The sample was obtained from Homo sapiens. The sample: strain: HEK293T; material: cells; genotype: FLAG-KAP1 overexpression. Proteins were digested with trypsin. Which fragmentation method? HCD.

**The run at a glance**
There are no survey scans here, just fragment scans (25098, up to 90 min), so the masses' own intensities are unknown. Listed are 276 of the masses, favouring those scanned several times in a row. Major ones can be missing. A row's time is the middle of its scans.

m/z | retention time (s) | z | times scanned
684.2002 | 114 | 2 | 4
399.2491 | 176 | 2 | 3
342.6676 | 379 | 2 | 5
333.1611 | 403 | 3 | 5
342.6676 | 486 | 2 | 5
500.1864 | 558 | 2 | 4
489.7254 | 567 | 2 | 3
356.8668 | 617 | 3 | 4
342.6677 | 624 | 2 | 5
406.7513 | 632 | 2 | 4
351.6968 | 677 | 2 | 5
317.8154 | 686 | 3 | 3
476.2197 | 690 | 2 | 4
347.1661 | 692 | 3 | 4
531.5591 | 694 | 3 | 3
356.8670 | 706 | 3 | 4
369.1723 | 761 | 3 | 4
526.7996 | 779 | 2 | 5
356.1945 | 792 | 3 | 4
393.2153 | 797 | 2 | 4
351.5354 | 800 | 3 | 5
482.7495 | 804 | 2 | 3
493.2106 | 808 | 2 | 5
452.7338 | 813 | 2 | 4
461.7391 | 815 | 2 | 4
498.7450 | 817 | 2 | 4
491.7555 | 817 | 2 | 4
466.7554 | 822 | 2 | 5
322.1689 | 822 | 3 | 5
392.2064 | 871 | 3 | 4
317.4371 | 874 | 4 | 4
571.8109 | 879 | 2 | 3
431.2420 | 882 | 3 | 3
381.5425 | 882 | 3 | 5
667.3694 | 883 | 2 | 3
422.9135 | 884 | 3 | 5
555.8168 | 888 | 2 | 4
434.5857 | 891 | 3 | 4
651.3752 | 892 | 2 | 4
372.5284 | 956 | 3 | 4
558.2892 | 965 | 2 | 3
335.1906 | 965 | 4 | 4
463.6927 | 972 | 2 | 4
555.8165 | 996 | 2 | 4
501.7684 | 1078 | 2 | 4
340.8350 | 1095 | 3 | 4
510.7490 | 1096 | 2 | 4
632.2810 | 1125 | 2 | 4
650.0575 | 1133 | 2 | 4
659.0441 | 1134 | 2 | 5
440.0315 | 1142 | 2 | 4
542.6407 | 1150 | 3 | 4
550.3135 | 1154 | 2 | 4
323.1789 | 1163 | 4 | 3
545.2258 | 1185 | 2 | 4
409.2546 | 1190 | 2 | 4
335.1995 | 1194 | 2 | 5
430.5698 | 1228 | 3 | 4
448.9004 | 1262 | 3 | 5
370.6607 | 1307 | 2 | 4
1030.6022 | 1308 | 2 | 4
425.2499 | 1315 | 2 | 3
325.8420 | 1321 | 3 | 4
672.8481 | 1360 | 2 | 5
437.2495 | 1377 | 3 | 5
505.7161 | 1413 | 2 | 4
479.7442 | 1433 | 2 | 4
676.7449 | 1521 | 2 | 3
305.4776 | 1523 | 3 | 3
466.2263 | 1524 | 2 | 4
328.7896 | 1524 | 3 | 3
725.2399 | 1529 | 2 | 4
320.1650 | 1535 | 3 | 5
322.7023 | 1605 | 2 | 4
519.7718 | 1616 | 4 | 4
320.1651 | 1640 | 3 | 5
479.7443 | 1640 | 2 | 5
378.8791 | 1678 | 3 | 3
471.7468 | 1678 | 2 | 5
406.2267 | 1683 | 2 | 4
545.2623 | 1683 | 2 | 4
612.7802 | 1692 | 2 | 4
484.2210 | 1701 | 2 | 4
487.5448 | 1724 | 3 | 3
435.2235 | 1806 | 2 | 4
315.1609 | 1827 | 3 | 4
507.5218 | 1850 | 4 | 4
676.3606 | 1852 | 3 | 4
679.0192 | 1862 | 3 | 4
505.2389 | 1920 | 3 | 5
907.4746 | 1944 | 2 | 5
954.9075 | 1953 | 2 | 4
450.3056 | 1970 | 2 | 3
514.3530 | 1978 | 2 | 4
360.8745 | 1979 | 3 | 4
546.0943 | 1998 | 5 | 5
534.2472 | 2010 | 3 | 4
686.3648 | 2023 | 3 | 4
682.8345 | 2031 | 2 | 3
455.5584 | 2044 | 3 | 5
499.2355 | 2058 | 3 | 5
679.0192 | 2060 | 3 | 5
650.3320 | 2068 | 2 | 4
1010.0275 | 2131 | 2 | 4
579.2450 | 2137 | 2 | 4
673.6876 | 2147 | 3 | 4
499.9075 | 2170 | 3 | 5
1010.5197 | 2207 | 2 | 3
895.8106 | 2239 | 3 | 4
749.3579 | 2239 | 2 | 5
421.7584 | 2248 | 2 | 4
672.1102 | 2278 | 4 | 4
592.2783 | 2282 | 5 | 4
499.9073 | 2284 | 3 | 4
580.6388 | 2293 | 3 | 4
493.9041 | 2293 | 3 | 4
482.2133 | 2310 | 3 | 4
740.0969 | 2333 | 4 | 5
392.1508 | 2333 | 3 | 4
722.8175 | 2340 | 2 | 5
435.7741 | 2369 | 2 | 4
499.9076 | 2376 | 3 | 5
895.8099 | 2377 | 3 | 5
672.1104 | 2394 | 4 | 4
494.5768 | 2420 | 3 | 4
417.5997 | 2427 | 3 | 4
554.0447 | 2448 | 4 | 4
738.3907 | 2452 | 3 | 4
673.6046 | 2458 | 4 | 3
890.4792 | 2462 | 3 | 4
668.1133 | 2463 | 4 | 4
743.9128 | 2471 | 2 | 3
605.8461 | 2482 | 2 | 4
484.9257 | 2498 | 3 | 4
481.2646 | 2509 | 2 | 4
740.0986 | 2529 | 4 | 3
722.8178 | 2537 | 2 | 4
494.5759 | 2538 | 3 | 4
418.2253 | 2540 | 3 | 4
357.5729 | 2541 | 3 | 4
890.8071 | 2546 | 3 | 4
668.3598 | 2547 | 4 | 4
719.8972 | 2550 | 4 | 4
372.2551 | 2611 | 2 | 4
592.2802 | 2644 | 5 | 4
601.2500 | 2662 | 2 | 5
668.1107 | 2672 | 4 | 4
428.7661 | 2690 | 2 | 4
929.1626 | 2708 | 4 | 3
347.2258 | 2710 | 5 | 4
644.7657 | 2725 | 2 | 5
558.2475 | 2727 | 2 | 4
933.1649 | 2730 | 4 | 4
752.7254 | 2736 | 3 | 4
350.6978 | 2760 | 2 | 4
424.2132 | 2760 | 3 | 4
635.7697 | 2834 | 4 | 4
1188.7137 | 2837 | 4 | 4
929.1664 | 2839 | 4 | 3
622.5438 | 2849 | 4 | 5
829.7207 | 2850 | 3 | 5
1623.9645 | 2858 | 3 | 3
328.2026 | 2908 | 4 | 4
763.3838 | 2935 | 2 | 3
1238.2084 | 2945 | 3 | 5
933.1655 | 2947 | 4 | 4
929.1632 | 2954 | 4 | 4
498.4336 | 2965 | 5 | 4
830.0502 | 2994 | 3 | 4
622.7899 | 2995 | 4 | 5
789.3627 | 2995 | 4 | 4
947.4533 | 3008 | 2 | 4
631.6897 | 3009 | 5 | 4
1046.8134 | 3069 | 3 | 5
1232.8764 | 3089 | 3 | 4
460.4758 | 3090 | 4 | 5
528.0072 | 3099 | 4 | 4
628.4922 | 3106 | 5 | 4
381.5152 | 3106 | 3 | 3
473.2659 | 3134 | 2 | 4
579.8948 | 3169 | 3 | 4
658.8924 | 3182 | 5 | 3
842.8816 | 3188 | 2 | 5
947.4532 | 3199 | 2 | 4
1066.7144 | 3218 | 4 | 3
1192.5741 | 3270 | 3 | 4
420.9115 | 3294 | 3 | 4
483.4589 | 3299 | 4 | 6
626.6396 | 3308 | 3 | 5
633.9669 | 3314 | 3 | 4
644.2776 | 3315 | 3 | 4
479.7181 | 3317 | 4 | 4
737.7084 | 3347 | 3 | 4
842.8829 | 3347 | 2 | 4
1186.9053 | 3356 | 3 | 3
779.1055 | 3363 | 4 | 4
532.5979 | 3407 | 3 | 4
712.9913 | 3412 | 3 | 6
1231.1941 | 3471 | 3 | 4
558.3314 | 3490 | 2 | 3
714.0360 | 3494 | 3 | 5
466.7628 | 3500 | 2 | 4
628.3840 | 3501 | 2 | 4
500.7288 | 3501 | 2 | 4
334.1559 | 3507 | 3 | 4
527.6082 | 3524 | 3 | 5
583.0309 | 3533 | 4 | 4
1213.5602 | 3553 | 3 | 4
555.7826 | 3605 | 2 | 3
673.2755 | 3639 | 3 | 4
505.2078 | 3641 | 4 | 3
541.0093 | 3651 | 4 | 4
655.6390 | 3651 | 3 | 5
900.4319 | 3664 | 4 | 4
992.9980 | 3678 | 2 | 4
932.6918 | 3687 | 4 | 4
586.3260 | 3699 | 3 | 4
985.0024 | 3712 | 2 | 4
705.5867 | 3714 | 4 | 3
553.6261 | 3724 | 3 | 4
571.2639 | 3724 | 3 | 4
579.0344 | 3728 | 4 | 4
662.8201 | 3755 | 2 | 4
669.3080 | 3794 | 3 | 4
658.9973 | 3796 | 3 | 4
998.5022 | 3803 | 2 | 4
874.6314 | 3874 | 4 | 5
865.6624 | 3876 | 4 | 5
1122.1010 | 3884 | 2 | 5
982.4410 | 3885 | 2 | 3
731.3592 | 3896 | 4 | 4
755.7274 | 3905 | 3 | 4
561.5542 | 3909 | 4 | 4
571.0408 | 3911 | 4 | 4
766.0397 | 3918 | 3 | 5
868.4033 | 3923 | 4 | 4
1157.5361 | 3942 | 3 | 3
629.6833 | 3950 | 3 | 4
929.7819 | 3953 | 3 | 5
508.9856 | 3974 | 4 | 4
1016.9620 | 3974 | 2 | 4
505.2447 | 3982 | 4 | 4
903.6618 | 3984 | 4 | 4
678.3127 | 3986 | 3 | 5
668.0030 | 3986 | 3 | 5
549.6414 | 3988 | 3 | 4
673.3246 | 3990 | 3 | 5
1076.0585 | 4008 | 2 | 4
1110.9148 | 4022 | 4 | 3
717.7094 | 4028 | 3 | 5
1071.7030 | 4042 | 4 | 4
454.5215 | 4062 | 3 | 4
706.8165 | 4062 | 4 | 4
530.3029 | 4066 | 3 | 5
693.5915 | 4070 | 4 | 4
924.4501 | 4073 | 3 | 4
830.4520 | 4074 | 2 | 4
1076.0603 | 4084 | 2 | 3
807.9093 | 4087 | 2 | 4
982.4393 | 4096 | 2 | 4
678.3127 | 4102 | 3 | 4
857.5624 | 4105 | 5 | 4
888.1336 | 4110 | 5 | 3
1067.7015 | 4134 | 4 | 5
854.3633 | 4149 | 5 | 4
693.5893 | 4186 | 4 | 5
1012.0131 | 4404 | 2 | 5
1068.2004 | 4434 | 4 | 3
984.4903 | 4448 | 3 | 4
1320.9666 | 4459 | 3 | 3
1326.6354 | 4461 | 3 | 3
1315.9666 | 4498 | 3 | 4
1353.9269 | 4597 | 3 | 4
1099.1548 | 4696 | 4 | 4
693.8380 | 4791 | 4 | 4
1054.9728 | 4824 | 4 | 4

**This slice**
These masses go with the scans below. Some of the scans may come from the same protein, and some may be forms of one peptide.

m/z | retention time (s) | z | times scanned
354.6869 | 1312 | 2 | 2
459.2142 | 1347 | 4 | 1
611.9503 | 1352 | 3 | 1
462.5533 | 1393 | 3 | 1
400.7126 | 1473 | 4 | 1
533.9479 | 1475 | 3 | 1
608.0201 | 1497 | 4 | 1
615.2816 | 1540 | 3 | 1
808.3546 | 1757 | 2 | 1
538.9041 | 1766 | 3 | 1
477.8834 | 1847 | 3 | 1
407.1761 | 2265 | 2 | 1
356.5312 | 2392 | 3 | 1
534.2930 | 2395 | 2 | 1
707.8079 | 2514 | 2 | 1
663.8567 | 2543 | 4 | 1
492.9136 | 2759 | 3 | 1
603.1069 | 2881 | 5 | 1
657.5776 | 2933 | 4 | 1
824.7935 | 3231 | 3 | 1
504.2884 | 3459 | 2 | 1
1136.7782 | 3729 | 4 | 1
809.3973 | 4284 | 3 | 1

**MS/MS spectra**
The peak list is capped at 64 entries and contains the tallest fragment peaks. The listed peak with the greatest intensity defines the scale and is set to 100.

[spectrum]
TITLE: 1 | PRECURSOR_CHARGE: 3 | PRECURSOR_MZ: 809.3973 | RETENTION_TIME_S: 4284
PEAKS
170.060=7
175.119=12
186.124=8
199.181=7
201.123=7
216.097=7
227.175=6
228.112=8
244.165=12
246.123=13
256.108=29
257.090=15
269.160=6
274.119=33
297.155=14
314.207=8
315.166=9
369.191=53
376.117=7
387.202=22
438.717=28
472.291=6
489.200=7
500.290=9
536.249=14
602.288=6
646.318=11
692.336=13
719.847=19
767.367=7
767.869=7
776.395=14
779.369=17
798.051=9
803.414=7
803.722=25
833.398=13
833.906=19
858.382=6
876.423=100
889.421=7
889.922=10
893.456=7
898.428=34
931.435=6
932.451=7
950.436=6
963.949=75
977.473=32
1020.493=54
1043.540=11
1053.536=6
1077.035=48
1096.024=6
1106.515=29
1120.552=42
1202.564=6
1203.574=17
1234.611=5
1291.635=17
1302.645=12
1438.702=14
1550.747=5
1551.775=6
Peptide matches:
#1 WSLLMEDIFGKETPSGVTMER: secure
Ions assigned:
- y1, 175.12
- y4, 536.25
- y6, 692.34
- y7, 779.37
- y8, 876.42
- y8^2, 438.72
- y9, 977.47
- y10, 1106.52
- y11, 1234.61
- y12, 1291.64
- y12^2, 646.32
- y13, 1438.70
- y13^2, 719.85
- y14, 1551.78
- y14^2, 776.40
- y15^2, 833.91
- y16^2, 898.43
- y17^2, 963.95
- y18^2, 1020.49
- y19^2, 1077.04
- y20^2, 1120.55
- b2, 274.12
- b3, 387.20
- b4, 500.29
- b13, 1550.75
- y16-H2O^2, 889.42
- y16-NH3^2, 889.92
- b2-H2O, 256.11
- b3-H2O, 369.19
- b11-H2O, 1302.65
- b13-NH3^2, 767.37
- a2, 246.12
- a4, 472.29
- prec-NH3^3, 803.72
- int. GK, 186.12
- int. LL-CO, 199.18
- int. SL, 201.12
- int. LL, 227.18
- int. GKE-H2O, 297.16
- int. SLL, 314.21
- int. GKE, 315.17
- int. MED, 376.12
- int. LMED, 489.20
- b13-NH3^2 M+1, 767.87

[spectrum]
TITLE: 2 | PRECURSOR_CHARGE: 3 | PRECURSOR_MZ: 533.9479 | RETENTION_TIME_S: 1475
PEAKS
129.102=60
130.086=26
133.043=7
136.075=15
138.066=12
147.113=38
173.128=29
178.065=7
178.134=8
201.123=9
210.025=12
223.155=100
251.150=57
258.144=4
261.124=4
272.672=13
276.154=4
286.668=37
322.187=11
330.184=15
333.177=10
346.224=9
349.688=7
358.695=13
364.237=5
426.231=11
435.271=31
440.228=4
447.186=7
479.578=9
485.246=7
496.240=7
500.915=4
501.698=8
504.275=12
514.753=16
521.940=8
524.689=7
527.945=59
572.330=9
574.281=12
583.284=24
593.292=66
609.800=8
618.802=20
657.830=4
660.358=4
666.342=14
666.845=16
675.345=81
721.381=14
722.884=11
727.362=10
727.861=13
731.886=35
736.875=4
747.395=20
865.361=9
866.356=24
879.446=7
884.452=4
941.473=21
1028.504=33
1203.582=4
Peptide matches:
#1 HILAHSGYKPYGEK: secure
Ions assigned:
- y1, 147.11
- y2, 276.15
- y3, 333.18
- y4, 496.24
- y5, 593.29
- y6, 721.38
- y7, 884.45
- y8, 941.47
- y9, 1028.50
- y9^2, 514.75
- y10^2, 583.28
- y11^2, 618.80
- y12^2, 675.35
- y13^2, 731.89
- b2, 251.15
- b3, 364.24
- b4, 435.27
- b5, 572.33
- b5^2, 286.67
- b6^2, 330.18
- b7^2, 358.70
- b8, 879.45
- b8^2, 440.23
- b9^2, 504.28
- b13^2, 727.36
- y1-H2O, 129.10
- y1-NH3, 130.09
- y2-H2O, 258.14
- y10-H2O^2, 574.28
- y11-H2O^2, 609.80
- y12-H2O^2, 666.34
- y13-H2O^2, 722.88
- b3-H2O, 346.22
- b7-H2O^2, 349.69
- a2, 223.16
- prec-H2O^3, 527.95
- int. PY, 261.12
- int. LAH, 322.19
- int. PYGE, 447.19
- imm(Y), 136.08
- y12-H2O^2 M+1, 666.85
- b13^2 M+1, 727.86

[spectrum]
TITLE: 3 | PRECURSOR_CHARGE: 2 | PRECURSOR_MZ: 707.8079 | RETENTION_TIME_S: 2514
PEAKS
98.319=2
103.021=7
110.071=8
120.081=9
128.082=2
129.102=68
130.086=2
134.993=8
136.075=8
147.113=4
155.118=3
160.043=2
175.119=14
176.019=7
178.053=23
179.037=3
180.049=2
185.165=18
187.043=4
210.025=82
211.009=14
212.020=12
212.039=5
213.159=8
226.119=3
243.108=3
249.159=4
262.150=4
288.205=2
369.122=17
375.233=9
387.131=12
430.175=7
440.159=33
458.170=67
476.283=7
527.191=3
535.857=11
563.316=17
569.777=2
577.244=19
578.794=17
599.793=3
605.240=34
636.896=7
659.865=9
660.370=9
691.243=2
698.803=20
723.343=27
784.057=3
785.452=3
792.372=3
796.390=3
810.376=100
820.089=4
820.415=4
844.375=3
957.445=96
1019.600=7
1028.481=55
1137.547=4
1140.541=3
Peptide matches:
#1 C[+39.9949]DKAFSC[+57.0215]STSLR: favoured
Ions assigned:
- y1, 175.12
- y2, 288.21
- y3, 375.23
- y4, 476.28
- y5, 563.32
- y6, 723.34
- y7, 810.38
- y8, 957.45
- y9, 1028.48
- y10^2, 578.79
- b3, 387.13
- b4, 458.17
- b5, 605.24
- y7-H2O, 792.37
- y10-H2O^2, 569.78
- b3-H2O, 369.12
- b4-H2O, 440.16
- a4, 430.18
- a5, 577.24
- prec-H2O^2, 698.80
- imm(F), 120.08

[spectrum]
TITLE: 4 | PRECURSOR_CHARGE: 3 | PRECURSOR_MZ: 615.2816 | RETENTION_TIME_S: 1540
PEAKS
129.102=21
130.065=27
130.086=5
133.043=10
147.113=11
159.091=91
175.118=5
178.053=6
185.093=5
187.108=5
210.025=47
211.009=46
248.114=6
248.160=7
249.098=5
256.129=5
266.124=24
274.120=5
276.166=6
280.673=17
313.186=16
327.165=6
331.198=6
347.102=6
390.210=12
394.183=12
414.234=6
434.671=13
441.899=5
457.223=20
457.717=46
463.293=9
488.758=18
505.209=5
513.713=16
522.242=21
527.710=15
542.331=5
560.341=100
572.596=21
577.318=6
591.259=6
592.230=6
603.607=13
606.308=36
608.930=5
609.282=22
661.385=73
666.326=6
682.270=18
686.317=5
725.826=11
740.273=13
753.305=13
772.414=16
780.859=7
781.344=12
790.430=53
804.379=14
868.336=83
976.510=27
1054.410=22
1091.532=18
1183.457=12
Peptide matches:
#1 GAHQGAC[+57.0215]ADWETPSKTK: secure
Ions assigned:
- y1, 147.11
- y2, 248.16
- y4, 463.29
- y5, 560.34
- y5^2, 280.67
- y6, 661.39
- y6^2, 331.20
- y7, 790.43
- y8, 976.51
- y8^2, 488.76
- y9, 1091.53
- y13^2, 725.83
- y15^3, 572.60
- b3, 266.12
- b4, 394.18
- b6, 522.24
- b7, 682.27
- b8, 753.31
- b9, 868.34
- b9^2, 434.67
- b10, 1054.41
- b10^2, 527.71
- b11, 1183.46
- b11^2, 592.23
- y1-H2O, 129.10
- y1-NH3, 130.09
- y5-H2O, 542.33
- y7-H2O, 772.41
- y14-H2O^2, 780.86
- y14-NH3^2, 781.34
- b3-H2O, 248.11
- b6-NH3, 505.21
- prec-H2O^3, 609.28
- int. PS, 185.09
- int. PSK, 313.19
- int. C[+57.0215]AD, 347.10
- int. TPSK, 414.23
- imm(C(cam)), 133.04
- imm(W), 159.09

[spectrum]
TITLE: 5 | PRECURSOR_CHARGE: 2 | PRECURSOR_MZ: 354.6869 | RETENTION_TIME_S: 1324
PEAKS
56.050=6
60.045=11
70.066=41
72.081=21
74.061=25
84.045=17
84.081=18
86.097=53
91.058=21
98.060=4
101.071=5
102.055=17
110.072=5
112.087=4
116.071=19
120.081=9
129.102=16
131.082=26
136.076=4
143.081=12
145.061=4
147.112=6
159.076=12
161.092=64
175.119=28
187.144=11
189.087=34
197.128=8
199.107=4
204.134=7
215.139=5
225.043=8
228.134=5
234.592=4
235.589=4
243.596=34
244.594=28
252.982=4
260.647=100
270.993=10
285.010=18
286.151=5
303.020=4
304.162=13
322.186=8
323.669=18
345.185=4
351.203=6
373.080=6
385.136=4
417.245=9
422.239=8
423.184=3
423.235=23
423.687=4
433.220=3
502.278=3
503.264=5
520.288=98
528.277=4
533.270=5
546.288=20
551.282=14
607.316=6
Peptide matches:
#1 TNAAGFK: uncertain
Ions assigned:
- y1, 147.11
- y3, 351.20
- y4, 422.24
- y6, 607.32
- y6^2, 304.16
- y1-H2O, 129.10
- a1, 74.06
- imm(K-NH3), 84.08
- imm(F), 120.08

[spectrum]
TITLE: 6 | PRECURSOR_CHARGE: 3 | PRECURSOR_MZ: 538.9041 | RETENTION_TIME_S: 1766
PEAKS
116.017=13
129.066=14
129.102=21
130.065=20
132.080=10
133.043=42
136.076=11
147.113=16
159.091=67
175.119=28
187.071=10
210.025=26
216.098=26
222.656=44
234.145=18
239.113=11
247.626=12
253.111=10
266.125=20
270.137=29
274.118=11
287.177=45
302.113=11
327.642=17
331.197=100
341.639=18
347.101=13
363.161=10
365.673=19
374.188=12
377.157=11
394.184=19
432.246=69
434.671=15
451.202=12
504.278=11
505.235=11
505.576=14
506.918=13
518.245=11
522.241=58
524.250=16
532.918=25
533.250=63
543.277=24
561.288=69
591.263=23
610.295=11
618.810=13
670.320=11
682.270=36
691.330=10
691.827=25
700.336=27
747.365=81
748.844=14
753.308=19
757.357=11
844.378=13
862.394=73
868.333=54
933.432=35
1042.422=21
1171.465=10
Relative to scan 4, the neutral mass is about 229.13 Da lighter. Shared peaks include that scan's b3, b4, b6, b7, b8, b9, b9^2 and y1. Shifted by that mass, divided by the ion's charge: scan 4's y6 to 432.25 (y4 here), y7 to 561.29 (y5 here), y8 to 747.37 (y6 here), y8^2 to 374.19 (y6^2 here), y9 to 862.39 (y7 here).
Peptide matches:
#1 GAHQGAC[+57.0215]ADWETPSK: secure
Ions assigned:
- y1, 147.11
- y2, 234.15
- y3, 331.20
- y4, 432.25
- y5, 561.29
- y6, 747.37
- y6^2, 374.19
- y7, 862.39
- y8, 933.43
- b2, 129.07
- b3, 266.13
- b4, 394.18
- b5, 451.20
- b6, 522.24
- b7, 682.27
- b7^2, 341.64
- b8, 753.31
- b8^2, 377.16
- b9, 868.33
- b9^2, 434.67
- y1-H2O, 129.10
- y5-H2O, 543.28
- y6-NH3^2, 365.67
- y7-H2O, 844.38
- b6-NH3^2, 253.11
- int. AD, 187.07
- int. DW-CO, 274.12
- int. DW, 302.11
- int. C[+57.0215]AD, 347.10
- imm(C(cam)), 133.04
- imm(W), 159.09

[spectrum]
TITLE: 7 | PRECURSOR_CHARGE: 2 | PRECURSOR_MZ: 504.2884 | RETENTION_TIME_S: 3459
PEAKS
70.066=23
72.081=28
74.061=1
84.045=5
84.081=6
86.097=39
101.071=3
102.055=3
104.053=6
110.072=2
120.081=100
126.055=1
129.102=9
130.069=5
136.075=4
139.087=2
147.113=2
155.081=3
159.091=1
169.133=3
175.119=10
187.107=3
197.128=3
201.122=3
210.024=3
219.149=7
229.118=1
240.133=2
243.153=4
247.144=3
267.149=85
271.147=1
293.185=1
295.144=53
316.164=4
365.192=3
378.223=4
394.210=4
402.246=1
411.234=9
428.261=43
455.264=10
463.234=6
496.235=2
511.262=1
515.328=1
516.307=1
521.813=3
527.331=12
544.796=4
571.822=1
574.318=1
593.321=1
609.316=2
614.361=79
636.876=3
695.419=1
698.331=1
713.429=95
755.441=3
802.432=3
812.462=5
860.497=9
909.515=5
Peptide matches:
#1 FFVSVPGVR: secure
Ions assigned:
- y1, 175.12
- y4, 428.26
- y5, 527.33
- y6, 614.36
- y7, 713.43
- y8, 860.50
- b2, 295.14
- b3, 394.21
- y4-NH3, 411.23
- y7-H2O, 695.42
- b4-H2O, 463.23
- a2, 267.15
- int. PG, 155.08
- int. VP-CO, 169.13
- int. VS, 187.11
- int. VP, 197.13
- int. FV-CO, 219.15
- int. FV, 247.14
- imm(P), 70.07
- imm(V), 72.08
- imm(F), 120.08

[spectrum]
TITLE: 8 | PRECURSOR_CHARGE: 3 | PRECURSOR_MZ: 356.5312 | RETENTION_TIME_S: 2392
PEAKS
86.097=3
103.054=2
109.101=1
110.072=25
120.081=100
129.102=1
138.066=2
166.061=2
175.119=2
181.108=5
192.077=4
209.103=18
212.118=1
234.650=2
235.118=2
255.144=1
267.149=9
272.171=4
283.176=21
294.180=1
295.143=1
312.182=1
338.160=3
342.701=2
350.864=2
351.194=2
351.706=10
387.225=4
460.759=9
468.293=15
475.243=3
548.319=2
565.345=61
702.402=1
Peptide matches:
#1 FFAHPPVPR: secure
Ions assigned:
- y1, 175.12
- y2, 272.17
- y4, 468.29
- y4^2, 234.65
- y5, 565.35
- y5^2, 283.18
- y6, 702.40
- y6^2, 351.71
- y7^2, 387.23
- y8^2, 460.76
- b2, 295.14
- y2-NH3, 255.14
- y5-NH3, 548.32
- a2, 267.15
- int. AH-CO, 181.11
- int. AH, 209.10
- int. HP, 235.12
- int. PPV, 294.18
- imm(H), 110.07
- imm(F), 120.08

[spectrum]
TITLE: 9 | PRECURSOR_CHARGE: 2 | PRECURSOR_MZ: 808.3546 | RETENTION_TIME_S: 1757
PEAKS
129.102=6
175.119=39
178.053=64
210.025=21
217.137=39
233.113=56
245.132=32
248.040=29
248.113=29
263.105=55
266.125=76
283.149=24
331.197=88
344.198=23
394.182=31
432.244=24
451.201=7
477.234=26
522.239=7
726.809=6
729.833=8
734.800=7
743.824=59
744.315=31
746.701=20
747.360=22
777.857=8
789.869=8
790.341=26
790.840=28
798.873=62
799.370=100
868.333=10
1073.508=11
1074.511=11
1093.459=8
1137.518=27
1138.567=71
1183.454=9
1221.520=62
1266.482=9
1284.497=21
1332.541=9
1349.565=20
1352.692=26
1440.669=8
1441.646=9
Peptide matches:
#1 GAHQGAC[+57.0215]ADWETPSK picked at isotope +1: secure
Ions assigned:
- y3, 331.20
- y4, 432.24
- y6, 747.36
- y9, 1093.46
- y11, 1221.52
- y12, 1349.57
- y13^2, 743.82
- b3, 266.13
- b4, 394.18
- b5, 451.20
- b6, 522.24
- b9, 868.33
- b11, 1183.45
- b12, 1284.50
- b14^2, 734.80
- y1-H2O, 129.10
- y12-NH3, 1332.54
- b3-H2O, 248.11
- b12-H2O, 1266.48

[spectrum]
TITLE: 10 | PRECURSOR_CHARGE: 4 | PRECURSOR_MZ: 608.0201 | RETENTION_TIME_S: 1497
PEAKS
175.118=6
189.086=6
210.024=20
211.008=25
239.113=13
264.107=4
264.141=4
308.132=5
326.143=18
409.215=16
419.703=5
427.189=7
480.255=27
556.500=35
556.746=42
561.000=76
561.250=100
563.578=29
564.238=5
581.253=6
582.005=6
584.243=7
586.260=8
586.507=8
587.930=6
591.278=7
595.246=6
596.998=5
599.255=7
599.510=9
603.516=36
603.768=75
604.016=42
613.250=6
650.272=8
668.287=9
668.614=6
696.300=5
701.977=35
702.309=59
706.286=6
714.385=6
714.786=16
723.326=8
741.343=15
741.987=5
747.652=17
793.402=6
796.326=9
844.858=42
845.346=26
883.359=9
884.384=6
Peptide matches:
#1 STHTGEKPYEC[+57.0215]KQC[+57.0215]DQAFSR: secure
Ions assigned:
- y1, 175.12
- y3, 409.22
- y4, 480.26
- y6, 723.33
- y7, 883.36
- y10^2, 650.27
- y11^2, 714.79
- y12^2, 796.33
- y13^2, 844.86
- y13^3, 563.58
- y16^3, 668.29
- y17^3, 701.98
- y18^3, 747.65
- y19^4, 586.26
- b2, 189.09
- b3, 326.14
- b4, 427.19
- b6, 613.25
- b7, 741.34
- b8^2, 419.70
- y5-NH3, 591.28
- y9-H2O^2, 561.25
- y11-NH3^2, 706.29
- b3-H2O, 308.13
- b6-H2O, 595.25
- b10-H2O^2, 556.75
- b14-NH3^2, 845.35
- prec-H2O^4, 603.52
- prec-NH3^4, 603.77
- int. TH, 239.11
- y19^4 M+1, 586.51
- prec-NH3^4 M+1, 604.02
- y17^3 M+1, 702.31

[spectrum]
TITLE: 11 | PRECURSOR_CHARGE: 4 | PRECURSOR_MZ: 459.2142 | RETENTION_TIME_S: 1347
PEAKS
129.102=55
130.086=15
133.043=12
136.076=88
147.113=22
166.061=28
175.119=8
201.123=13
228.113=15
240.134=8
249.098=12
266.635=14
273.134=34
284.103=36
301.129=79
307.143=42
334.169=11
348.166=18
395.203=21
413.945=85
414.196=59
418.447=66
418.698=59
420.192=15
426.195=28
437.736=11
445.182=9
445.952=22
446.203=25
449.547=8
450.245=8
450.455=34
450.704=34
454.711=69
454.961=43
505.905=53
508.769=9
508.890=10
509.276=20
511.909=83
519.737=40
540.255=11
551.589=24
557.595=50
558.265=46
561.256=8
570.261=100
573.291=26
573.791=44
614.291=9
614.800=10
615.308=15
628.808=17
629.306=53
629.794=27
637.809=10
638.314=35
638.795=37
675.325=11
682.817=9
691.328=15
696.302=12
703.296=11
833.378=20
Peptide matches:
#1 YHGSIHTGERPYEC[+57.0215]K: secure
Ions assigned:
- y1, 147.11
- y2, 307.14
- y5, 696.30
- y8^2, 519.74
- y9^2, 570.26
- y10^2, 638.80
- y10^3, 426.20
- y13^3, 511.91
- y14^3, 557.60
- y14^4, 418.45
- b2, 301.13
- b4, 445.18
- b5, 558.27
- b6^2, 348.17
- y1-H2O, 129.10
- y1-NH3, 130.09
- b5-H2O, 540.26
- b10-NH3^2, 561.26
- a2, 273.13
- prec-H2O^4, 454.71
- prec-NH3^4, 454.96
- int. SI, 201.12
- int. HGSI, 395.20
- imm(C(cam)), 133.04
- imm(Y), 136.08
- y14^4 M+1, 418.70

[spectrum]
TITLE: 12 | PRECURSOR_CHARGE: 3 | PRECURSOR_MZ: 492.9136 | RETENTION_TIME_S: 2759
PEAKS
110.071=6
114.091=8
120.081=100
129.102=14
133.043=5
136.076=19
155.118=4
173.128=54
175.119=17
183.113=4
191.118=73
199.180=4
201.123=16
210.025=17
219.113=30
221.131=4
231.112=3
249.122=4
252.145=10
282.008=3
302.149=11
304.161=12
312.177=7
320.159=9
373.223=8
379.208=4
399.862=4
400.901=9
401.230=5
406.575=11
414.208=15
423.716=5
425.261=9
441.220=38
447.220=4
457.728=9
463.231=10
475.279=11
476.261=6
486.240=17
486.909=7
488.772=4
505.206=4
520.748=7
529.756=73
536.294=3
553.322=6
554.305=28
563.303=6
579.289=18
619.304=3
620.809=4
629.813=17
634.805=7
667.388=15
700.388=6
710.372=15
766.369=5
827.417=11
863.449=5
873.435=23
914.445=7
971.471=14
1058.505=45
Peptide matches:
#1 AFTVSGSC[+57.0215]LIHER: secure
Ions assigned:
- y1, 175.12
- y2, 304.16
- y3, 441.22
- y4, 554.31
- y5, 667.39
- y6, 827.42
- y6^2, 414.21
- y7, 914.45
- y7^2, 457.73
- y8, 971.47
- y8^2, 486.24
- y9, 1058.51
- y9^2, 529.76
- y10^2, 579.29
- y11^2, 629.81
- b2, 219.11
- b3, 320.16
- y4-H2O, 536.29
- y9-H2O^2, 520.75
- y11-H2O^2, 620.81
- b3-H2O, 302.15
- a2, 191.12
- prec-H2O^3, 486.91
- int. TV-CO, 173.13
- int. TV-H2O, 183.11
- int. TV, 201.12
- int. FT-H2O, 231.11
- int. FT, 249.12
- imm(H), 110.07
- imm(F), 120.08
- imm(C(cam)), 133.04

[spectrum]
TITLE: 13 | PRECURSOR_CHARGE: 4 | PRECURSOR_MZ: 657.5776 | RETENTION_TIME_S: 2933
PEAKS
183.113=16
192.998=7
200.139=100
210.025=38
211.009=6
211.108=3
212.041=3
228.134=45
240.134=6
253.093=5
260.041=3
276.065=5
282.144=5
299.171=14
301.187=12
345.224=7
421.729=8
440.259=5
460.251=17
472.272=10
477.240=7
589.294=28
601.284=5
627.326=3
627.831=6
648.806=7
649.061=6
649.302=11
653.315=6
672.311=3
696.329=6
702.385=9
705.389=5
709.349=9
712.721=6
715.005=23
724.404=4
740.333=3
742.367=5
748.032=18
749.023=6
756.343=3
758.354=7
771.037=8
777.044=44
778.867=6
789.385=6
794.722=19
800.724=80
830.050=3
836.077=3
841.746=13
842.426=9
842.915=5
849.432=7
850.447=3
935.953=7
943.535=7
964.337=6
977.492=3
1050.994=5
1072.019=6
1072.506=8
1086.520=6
Peptide matches:
#1 NLASVGSQWKDQNIEDHFEKPGK: secure
Ions assigned:
- y3, 301.19
- y6, 705.39
- y7^2, 421.73
- y9, 1086.52
- y13^2, 778.87
- y14^2, 842.92
- y15^2, 935.95
- y18^2, 1072.02
- y18^3, 715.01
- y19^3, 748.03
- y20^3, 777.04
- y21^3, 800.72
- b2, 228.13
- b3, 299.17
- y11-NH3^2, 648.81
- b2-NH3, 211.11
- b3-NH3, 282.14
- a2, 200.14
- prec-NH3^4, 653.32
- int. DH, 253.09

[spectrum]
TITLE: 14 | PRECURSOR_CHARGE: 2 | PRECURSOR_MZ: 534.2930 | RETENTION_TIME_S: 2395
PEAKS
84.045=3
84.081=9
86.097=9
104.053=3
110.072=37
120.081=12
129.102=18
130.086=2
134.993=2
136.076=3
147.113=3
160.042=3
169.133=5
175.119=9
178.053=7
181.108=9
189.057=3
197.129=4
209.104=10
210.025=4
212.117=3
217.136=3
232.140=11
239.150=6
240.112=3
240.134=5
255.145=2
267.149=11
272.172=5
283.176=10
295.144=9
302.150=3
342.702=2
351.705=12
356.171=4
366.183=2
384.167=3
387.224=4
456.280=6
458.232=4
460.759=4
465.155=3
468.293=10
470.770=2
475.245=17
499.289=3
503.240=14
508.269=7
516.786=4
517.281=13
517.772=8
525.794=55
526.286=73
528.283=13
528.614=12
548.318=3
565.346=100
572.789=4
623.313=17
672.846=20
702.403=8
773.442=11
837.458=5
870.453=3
The same neutral mass as scan 8, in a different charge state and at about the same time. Recurring here: scan 8's y2, y4, y5, y5^2, y6, y6^2, y7^2 and y8^2.
Peptide matches:
#1 FFAHPPVPR: secure
Ions assigned:
- y1, 175.12
- y2, 272.17
- y4, 468.29
- y5, 565.35
- y5^2, 283.18
- y6, 702.40
- y6^2, 351.71
- y7, 773.44
- y7^2, 387.22
- y8^2, 460.76
- b2, 295.14
- b3, 366.18
- b4, 503.24
- y2-NH3, 255.15
- y5-NH3, 548.32
- a2, 267.15
- a4, 475.25
- int. FAH, 356.17
- imm(H), 110.07
- imm(F), 120.08

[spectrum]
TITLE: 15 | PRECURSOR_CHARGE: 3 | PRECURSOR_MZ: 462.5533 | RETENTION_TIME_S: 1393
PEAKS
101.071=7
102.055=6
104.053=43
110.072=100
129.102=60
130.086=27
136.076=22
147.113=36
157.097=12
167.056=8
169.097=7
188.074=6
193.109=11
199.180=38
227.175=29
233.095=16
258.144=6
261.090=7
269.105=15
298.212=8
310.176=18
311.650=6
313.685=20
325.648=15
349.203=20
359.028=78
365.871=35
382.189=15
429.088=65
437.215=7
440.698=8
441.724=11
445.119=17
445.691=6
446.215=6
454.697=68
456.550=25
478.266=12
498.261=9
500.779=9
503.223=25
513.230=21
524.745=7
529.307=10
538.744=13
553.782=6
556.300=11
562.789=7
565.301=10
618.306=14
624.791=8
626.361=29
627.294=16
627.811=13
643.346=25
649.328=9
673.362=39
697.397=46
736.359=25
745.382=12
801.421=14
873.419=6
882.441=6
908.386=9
Peptide matches:
#1 HMIMHSGNPAYK: secure
Ions assigned:
- y1, 147.11
- y2, 310.18
- y4, 478.27
- y6, 649.33
- y7, 736.36
- y8, 873.42
- y8^2, 437.22
- y11^2, 624.79
- b2, 269.11
- b3, 382.19
- b4, 513.23
- b5^2, 325.65
- b8, 908.39
- b8^2, 454.70
- b9^2, 503.22
- b10^2, 538.74
- y1-H2O, 129.10
- y1-NH3, 130.09
- b8-H2O^2, 445.69
- prec-H2O^3, 456.55
- int. PA, 169.10
- imm(M), 104.05
- imm(H), 110.07
- imm(Y), 136.08

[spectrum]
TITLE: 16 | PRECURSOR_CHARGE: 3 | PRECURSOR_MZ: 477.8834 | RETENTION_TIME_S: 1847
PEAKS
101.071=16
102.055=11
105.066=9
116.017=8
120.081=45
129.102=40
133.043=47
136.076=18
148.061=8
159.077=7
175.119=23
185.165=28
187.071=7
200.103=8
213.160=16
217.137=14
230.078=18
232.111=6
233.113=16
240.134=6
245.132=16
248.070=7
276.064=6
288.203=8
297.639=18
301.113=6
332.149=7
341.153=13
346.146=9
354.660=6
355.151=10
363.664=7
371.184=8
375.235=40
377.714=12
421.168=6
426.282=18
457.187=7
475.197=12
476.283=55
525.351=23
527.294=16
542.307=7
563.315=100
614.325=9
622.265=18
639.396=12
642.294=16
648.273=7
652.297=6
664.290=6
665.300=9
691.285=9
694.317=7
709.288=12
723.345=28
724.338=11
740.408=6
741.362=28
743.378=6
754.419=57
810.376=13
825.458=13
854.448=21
Peptide matches:
#1 C[+57.0215]DKAFSC[+57.0215]STSLR: secure
Ions assigned:
- y1, 175.12
- y2, 288.20
- y3, 375.24
- y4, 476.28
- y5, 563.32
- y6, 723.35
- y7, 810.38
- b2, 276.06
- b4, 475.20
- b5, 622.27
- b6^2, 355.15
- b4-H2O, 457.19
- b6-H2O, 691.29
- b6-H2O^2, 346.15
- a1, 133.04
- a2, 248.07
- imm(F), 120.08

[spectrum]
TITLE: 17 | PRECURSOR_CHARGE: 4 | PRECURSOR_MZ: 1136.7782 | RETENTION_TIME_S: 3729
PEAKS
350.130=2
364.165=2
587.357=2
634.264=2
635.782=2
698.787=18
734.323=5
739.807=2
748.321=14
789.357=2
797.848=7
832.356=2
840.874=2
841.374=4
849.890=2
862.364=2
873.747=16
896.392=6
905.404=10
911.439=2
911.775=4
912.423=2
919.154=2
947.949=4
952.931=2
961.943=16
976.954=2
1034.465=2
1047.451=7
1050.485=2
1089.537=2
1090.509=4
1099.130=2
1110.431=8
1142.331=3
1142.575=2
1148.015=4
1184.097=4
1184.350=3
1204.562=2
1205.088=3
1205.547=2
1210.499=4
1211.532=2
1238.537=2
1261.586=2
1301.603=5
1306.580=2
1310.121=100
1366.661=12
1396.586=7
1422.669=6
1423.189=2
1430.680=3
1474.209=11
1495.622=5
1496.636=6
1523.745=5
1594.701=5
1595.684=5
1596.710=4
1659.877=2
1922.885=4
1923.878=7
Peptide matches:
#1 LC[+57.0215]ESKEDGQYGEVVSQIPNLDLNENISTGLKPC[+57.0215]EC[+57.0215]SIC[+57.0215]GK picked at isotope +3: secure
Ions assigned:
- y3, 364.17
- y9, 1110.43
- y10, 1238.54
- y14, 1596.71
- y16^2, 912.42
- y17^2, 976.95
- y19^2, 1090.51
- y20^2, 1148.02
- y21^2, 1204.56
- y22^2, 1261.59
- y23^2, 1310.12
- y23^3, 873.75
- y24^2, 1366.66
- y24^3, 911.44
- y25^2, 1430.68
- y26^2, 1474.21
- y27^2, 1523.75
- b7, 862.36
- b9, 1047.45
- b10, 1210.50
- b11^2, 634.26
- b12, 1396.59
- b12^2, 698.79
- b13, 1495.62
- b13^2, 748.32
- b14, 1594.70
- b14^2, 797.85
- b15^2, 841.37
- b16^2, 905.40
- b17, 1922.89
- b17^2, 961.94
- y23-NH3^2, 1301.60
- b13-NH3^2, 739.81
- b14-NH3^2, 789.36
- b15-H2O^2, 832.36
- b16-H2O^2, 896.39
- b17-H2O^2, 952.93
- y24^3 M+1, 911.78
- b13 M+1, 1496.64
- b17 M+1, 1923.88

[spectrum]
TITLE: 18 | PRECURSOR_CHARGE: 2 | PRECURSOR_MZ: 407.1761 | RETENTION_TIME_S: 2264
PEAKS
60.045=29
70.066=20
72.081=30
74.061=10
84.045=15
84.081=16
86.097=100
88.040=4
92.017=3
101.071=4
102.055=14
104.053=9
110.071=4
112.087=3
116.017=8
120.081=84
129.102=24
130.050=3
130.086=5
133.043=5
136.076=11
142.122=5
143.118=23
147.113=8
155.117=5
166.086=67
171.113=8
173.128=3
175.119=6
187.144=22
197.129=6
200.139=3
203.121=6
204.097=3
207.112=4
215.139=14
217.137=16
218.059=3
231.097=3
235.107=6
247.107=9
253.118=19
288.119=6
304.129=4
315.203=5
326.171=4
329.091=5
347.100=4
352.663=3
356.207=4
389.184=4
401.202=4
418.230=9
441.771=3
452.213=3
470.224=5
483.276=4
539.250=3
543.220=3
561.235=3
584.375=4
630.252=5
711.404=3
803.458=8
Peptide matches:
#1 LTEGC[+57.0215]SF: probable
Ions assigned:
- y1, 166.09
- y2, 253.12
- b2, 215.14
- b4, 401.20
- b5, 561.24
- y2-H2O, 235.11
- b2-H2O, 197.13
- b3-H2O, 326.17
- b5-H2O, 543.22
- b6-H2O, 630.25
- a2, 187.14
- int. GC[+57.0215], 218.06
- int. TE, 231.10
- int. TEG, 288.12
- int. EGC[+57.0215]-H2O, 329.09
- int. EGC[+57.0215], 347.10
- imm(S), 60.05
- imm(T), 74.06
- imm(E-H2O), 84.05
- imm(L/I), 86.10
- imm(E), 102.06
- imm(F), 120.08
- imm(C(cam)), 133.04

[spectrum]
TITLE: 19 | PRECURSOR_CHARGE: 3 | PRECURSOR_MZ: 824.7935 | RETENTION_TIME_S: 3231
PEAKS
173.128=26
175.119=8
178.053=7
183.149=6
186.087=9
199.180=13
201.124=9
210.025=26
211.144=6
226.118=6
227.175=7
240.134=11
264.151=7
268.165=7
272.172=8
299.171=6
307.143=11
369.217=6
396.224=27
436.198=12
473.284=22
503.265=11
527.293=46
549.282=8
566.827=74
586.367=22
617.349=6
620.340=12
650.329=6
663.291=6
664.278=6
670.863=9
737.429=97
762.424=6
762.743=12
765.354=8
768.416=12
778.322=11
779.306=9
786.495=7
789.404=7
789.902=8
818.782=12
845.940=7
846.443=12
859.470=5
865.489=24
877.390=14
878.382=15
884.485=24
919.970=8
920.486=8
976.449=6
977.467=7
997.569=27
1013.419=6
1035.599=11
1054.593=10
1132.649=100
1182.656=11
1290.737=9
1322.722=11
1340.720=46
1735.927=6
Peptide matches:
#1 KLQGQESILGQGTPGLQPLPGTPR: secure
Ions assigned:
- y1, 175.12
- y2, 272.17
- y5, 527.29
- y5^2, 264.15
- y7, 737.43
- y7^2, 369.22
- y8, 865.49
- y10, 1035.60
- y11, 1132.65
- y11^2, 566.83
- y12^2, 617.35
- b8, 884.49
- b9, 997.57
- b10, 1054.59
- b11, 1182.66
- b12^2, 620.34
- b13, 1340.72
- b13^2, 670.86
- b17, 1735.93
- b13-H2O, 1322.72
- b17-H2O^2, 859.47
- prec-H2O^3, 818.78
- int. SI-CO, 173.13
- int. PL-CO, 183.15
- int. QG, 186.09
- int. IL-CO, 199.18
- int. SI, 201.12
- int. PL, 211.14
- int. QP, 226.12
- int. IL, 227.18
- int. PGL, 268.17
- int. LQG, 299.17
- int. PGLQ, 396.22

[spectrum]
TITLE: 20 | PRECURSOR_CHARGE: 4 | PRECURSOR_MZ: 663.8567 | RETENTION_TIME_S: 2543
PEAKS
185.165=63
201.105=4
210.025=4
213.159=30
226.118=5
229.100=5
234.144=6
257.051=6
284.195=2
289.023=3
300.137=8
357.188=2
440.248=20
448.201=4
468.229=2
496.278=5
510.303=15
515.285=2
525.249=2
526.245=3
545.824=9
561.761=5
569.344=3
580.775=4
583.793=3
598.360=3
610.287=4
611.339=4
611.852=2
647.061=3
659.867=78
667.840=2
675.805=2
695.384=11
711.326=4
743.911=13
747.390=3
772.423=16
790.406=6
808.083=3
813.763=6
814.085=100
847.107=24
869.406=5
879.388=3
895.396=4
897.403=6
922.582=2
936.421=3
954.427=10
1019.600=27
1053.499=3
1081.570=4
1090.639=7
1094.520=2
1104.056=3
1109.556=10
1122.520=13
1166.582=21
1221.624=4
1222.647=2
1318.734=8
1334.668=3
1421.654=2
Peptide matches: not identified

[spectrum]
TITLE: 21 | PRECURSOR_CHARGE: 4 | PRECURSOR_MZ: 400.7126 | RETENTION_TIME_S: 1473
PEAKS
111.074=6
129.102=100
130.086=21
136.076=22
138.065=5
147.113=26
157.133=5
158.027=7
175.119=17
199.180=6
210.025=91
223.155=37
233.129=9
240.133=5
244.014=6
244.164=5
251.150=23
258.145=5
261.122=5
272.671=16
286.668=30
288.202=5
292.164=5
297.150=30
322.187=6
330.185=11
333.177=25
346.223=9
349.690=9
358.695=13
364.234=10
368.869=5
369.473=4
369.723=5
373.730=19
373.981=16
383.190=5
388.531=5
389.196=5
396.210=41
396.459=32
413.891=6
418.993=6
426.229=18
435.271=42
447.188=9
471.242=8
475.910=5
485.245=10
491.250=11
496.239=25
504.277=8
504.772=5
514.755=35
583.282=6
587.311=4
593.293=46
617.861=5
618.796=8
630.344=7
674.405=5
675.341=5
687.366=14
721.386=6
Same neutral mass as scan 2, at another charge and at about the same time. Recurring here: that scan's y1, y3, y4, y5, y6, y9^2, y10^2 and y12^2.
Peptide matches:
#1 HILAHSGYKPYGEK: secure
Ions assigned:
- y1, 147.11
- y3, 333.18
- y4, 496.24
- y5, 593.29
- y5^2, 297.15
- y6, 721.39
- y8^2, 471.24
- y9^2, 514.76
- y10^2, 583.28
- y10^3, 389.20
- y12^2, 675.34
- b2, 251.15
- b3, 364.23
- b4, 435.27
- b5^2, 286.67
- b6^2, 330.19
- b7^2, 358.70
- b9^2, 504.28
- b10^3, 368.87
- b13^3, 485.25
- y1-H2O, 129.10
- y1-NH3, 130.09
- y2-H2O, 258.15
- b3-H2O, 346.22
- b7-H2O^2, 349.69
- a2, 223.16
- prec-H2O^4, 396.21
- prec-NH3^4, 396.46
- int. PY-CO, 233.13
- int. PY, 261.12
- int. YK, 292.16
- int. LAH, 322.19
- int. PYGE, 447.19
- imm(Y), 136.08

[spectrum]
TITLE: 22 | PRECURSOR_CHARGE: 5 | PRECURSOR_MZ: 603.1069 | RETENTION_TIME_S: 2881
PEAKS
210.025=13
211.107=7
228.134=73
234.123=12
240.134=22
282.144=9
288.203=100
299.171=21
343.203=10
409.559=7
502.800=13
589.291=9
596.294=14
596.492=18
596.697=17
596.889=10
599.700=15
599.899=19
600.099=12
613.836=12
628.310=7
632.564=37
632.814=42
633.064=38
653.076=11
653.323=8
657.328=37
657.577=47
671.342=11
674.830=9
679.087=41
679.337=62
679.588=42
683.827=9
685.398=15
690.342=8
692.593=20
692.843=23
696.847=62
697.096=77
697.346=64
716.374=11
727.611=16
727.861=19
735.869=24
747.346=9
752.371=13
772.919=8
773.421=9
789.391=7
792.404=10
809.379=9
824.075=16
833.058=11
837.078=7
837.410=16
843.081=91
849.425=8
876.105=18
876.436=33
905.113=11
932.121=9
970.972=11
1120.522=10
Compared with scan 13, this peptide measures about 384.22 Da heavier. Shared peaks include scan 13's b2 and b3. Shifted by that mass, divided by the ion's charge: scan 13's y3 to 685.40 (y6 here), y7^2 to 613.84 (y10^2 here), y13^2 to 970.97 (y16^2 here), y18^3 to 843.08 (y21^3 here), y19^3 to 876.11 (y22^3 here).
Peptide matches:
#1 NLASVGSQWKDQNIEDHFEKPGKDIR: secure
Ions assigned:
- y2, 288.20
- y6, 685.40
- y6^2, 343.20
- y10^2, 613.84
- y10^3, 409.56
- y11^2, 671.34
- y12^2, 735.87
- y13^2, 792.40
- y14^2, 849.43
- y16^2, 970.97
- y18^3, 752.37
- y20^3, 824.08
- y21^3, 843.08
- y22^3, 876.11
- y23^3, 905.11
- b2, 228.13
- b3, 299.17
- b2-NH3, 211.11
- b3-NH3, 282.14
- prec-NH3^5, 599.70
- prec-NH3^5 M+1, 599.90
- prec-NH3^5 M+2, 600.10
- y22^3 M+1, 876.44

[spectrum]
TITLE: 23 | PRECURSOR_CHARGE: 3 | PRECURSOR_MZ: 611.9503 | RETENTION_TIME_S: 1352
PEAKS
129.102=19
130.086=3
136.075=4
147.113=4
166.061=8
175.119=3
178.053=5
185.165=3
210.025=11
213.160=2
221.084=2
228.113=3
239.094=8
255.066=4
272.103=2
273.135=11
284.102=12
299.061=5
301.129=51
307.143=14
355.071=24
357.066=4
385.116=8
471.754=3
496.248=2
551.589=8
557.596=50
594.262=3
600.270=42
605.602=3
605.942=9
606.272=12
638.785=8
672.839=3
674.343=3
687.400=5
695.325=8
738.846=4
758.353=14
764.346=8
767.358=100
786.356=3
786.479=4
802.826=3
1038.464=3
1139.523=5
The same neutral mass as scan 11, in a different charge state and at about the same time. The peaks in common include that scan's b2, y1, y2, y10^2 and y14^3.
Peptide matches:
#1 YHGSIHTGERPYEC[+57.0215]K: secure
Ions assigned:
- y1, 147.11
- y2, 307.14
- y8, 1038.46
- y10^2, 638.79
- y12^2, 738.85
- y13^2, 767.36
- y14^3, 557.60
- b2, 301.13
- b6, 695.33
- b13^2, 764.35
- y1-H2O, 129.10
- y1-NH3, 130.09
- y13-H2O^2, 758.35
- a2, 273.14
- prec-H2O^3, 605.94
- prec-NH3^3, 606.27
- imm(Y), 136.08

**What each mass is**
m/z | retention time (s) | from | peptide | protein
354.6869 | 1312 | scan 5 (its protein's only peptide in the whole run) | TNAAGFK (only a guess) | PCSK5, if the peptide is right (rests on one peptide)
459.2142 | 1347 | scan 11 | YHGSIHTGERPYEC[+57.0215]K | ZNF669
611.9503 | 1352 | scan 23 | YHGSIHTGERPYEC[+57.0215]K | ZNF669
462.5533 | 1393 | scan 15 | HMIMHSGNPAYK | ZNF669
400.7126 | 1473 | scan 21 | HILAHSGYKPYGEK | ZNF669
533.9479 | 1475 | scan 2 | HILAHSGYKPYGEK | ZNF669
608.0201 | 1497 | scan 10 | STHTGEKPYEC[+57.0215]KQC[+57.0215]DQAFSR | ZNF669
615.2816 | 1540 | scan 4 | GAHQGAC[+57.0215]ADWETPSKTK | ZNF317
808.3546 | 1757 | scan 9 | GAHQGAC[+57.0215]ADWETPSK picked at isotope +1 | ZNF317
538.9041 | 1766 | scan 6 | GAHQGAC[+57.0215]ADWETPSK | ZNF317
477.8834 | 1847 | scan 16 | C[+57.0215]DKAFSC[+57.0215]STSLR | ZNF669
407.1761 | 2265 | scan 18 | LTEGC[+57.0215]SF | RPS27 (or a close relative)
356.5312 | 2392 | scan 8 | FFAHPPVPR | ZNF747
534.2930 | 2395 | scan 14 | FFAHPPVPR | ZNF747
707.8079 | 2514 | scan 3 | C[+39.9949]DKAFSC[+57.0215]STSLR (uncertain) | ZNF669, if the peptide is right
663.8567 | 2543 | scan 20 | no label | -
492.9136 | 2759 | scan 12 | AFTVSGSC[+57.0215]LIHER | ZNF669
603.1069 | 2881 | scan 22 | NLASVGSQWKDQNIEDHFEKPGKDIR | ZNF669
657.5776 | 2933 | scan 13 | NLASVGSQWKDQNIEDHFEKPGK | ZNF669
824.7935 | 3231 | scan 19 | KLQGQESILGQGTPGLQPLPGTPR | ZNF268
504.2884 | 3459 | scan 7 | FFVSVPGVR | ZNF669
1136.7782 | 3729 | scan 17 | LC[+57.0215]ESKEDGQYGEVVSQIPNLDLNENISTGLKPC[+57.0215]EC[+57.0215]SIC[+57.0215]GK picked at isotope +3 | ZNF669
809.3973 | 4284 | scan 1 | WSLLMEDIFGKETPSGVTMER | ZNF317

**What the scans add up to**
- Scans 1, 4, 6 and 9: 3 peptides of Zinc finger protein 317 (ZNF317, Q96PQ6). These scans cover residues 121-158 of its 595 residues.
- Scans 2, 7, 10, 11, 12, 13, 15, 16, 17, 21, 22 and 23: 10 peptides of Zinc finger protein 669 (ZNF669, Q96BR6). These scans cover residues 125-150, 157-196, 207-220, 230-238, 240-251, 286-298, 339-365 and 382-401 of its 464 residues. Scan 3 may belong here too.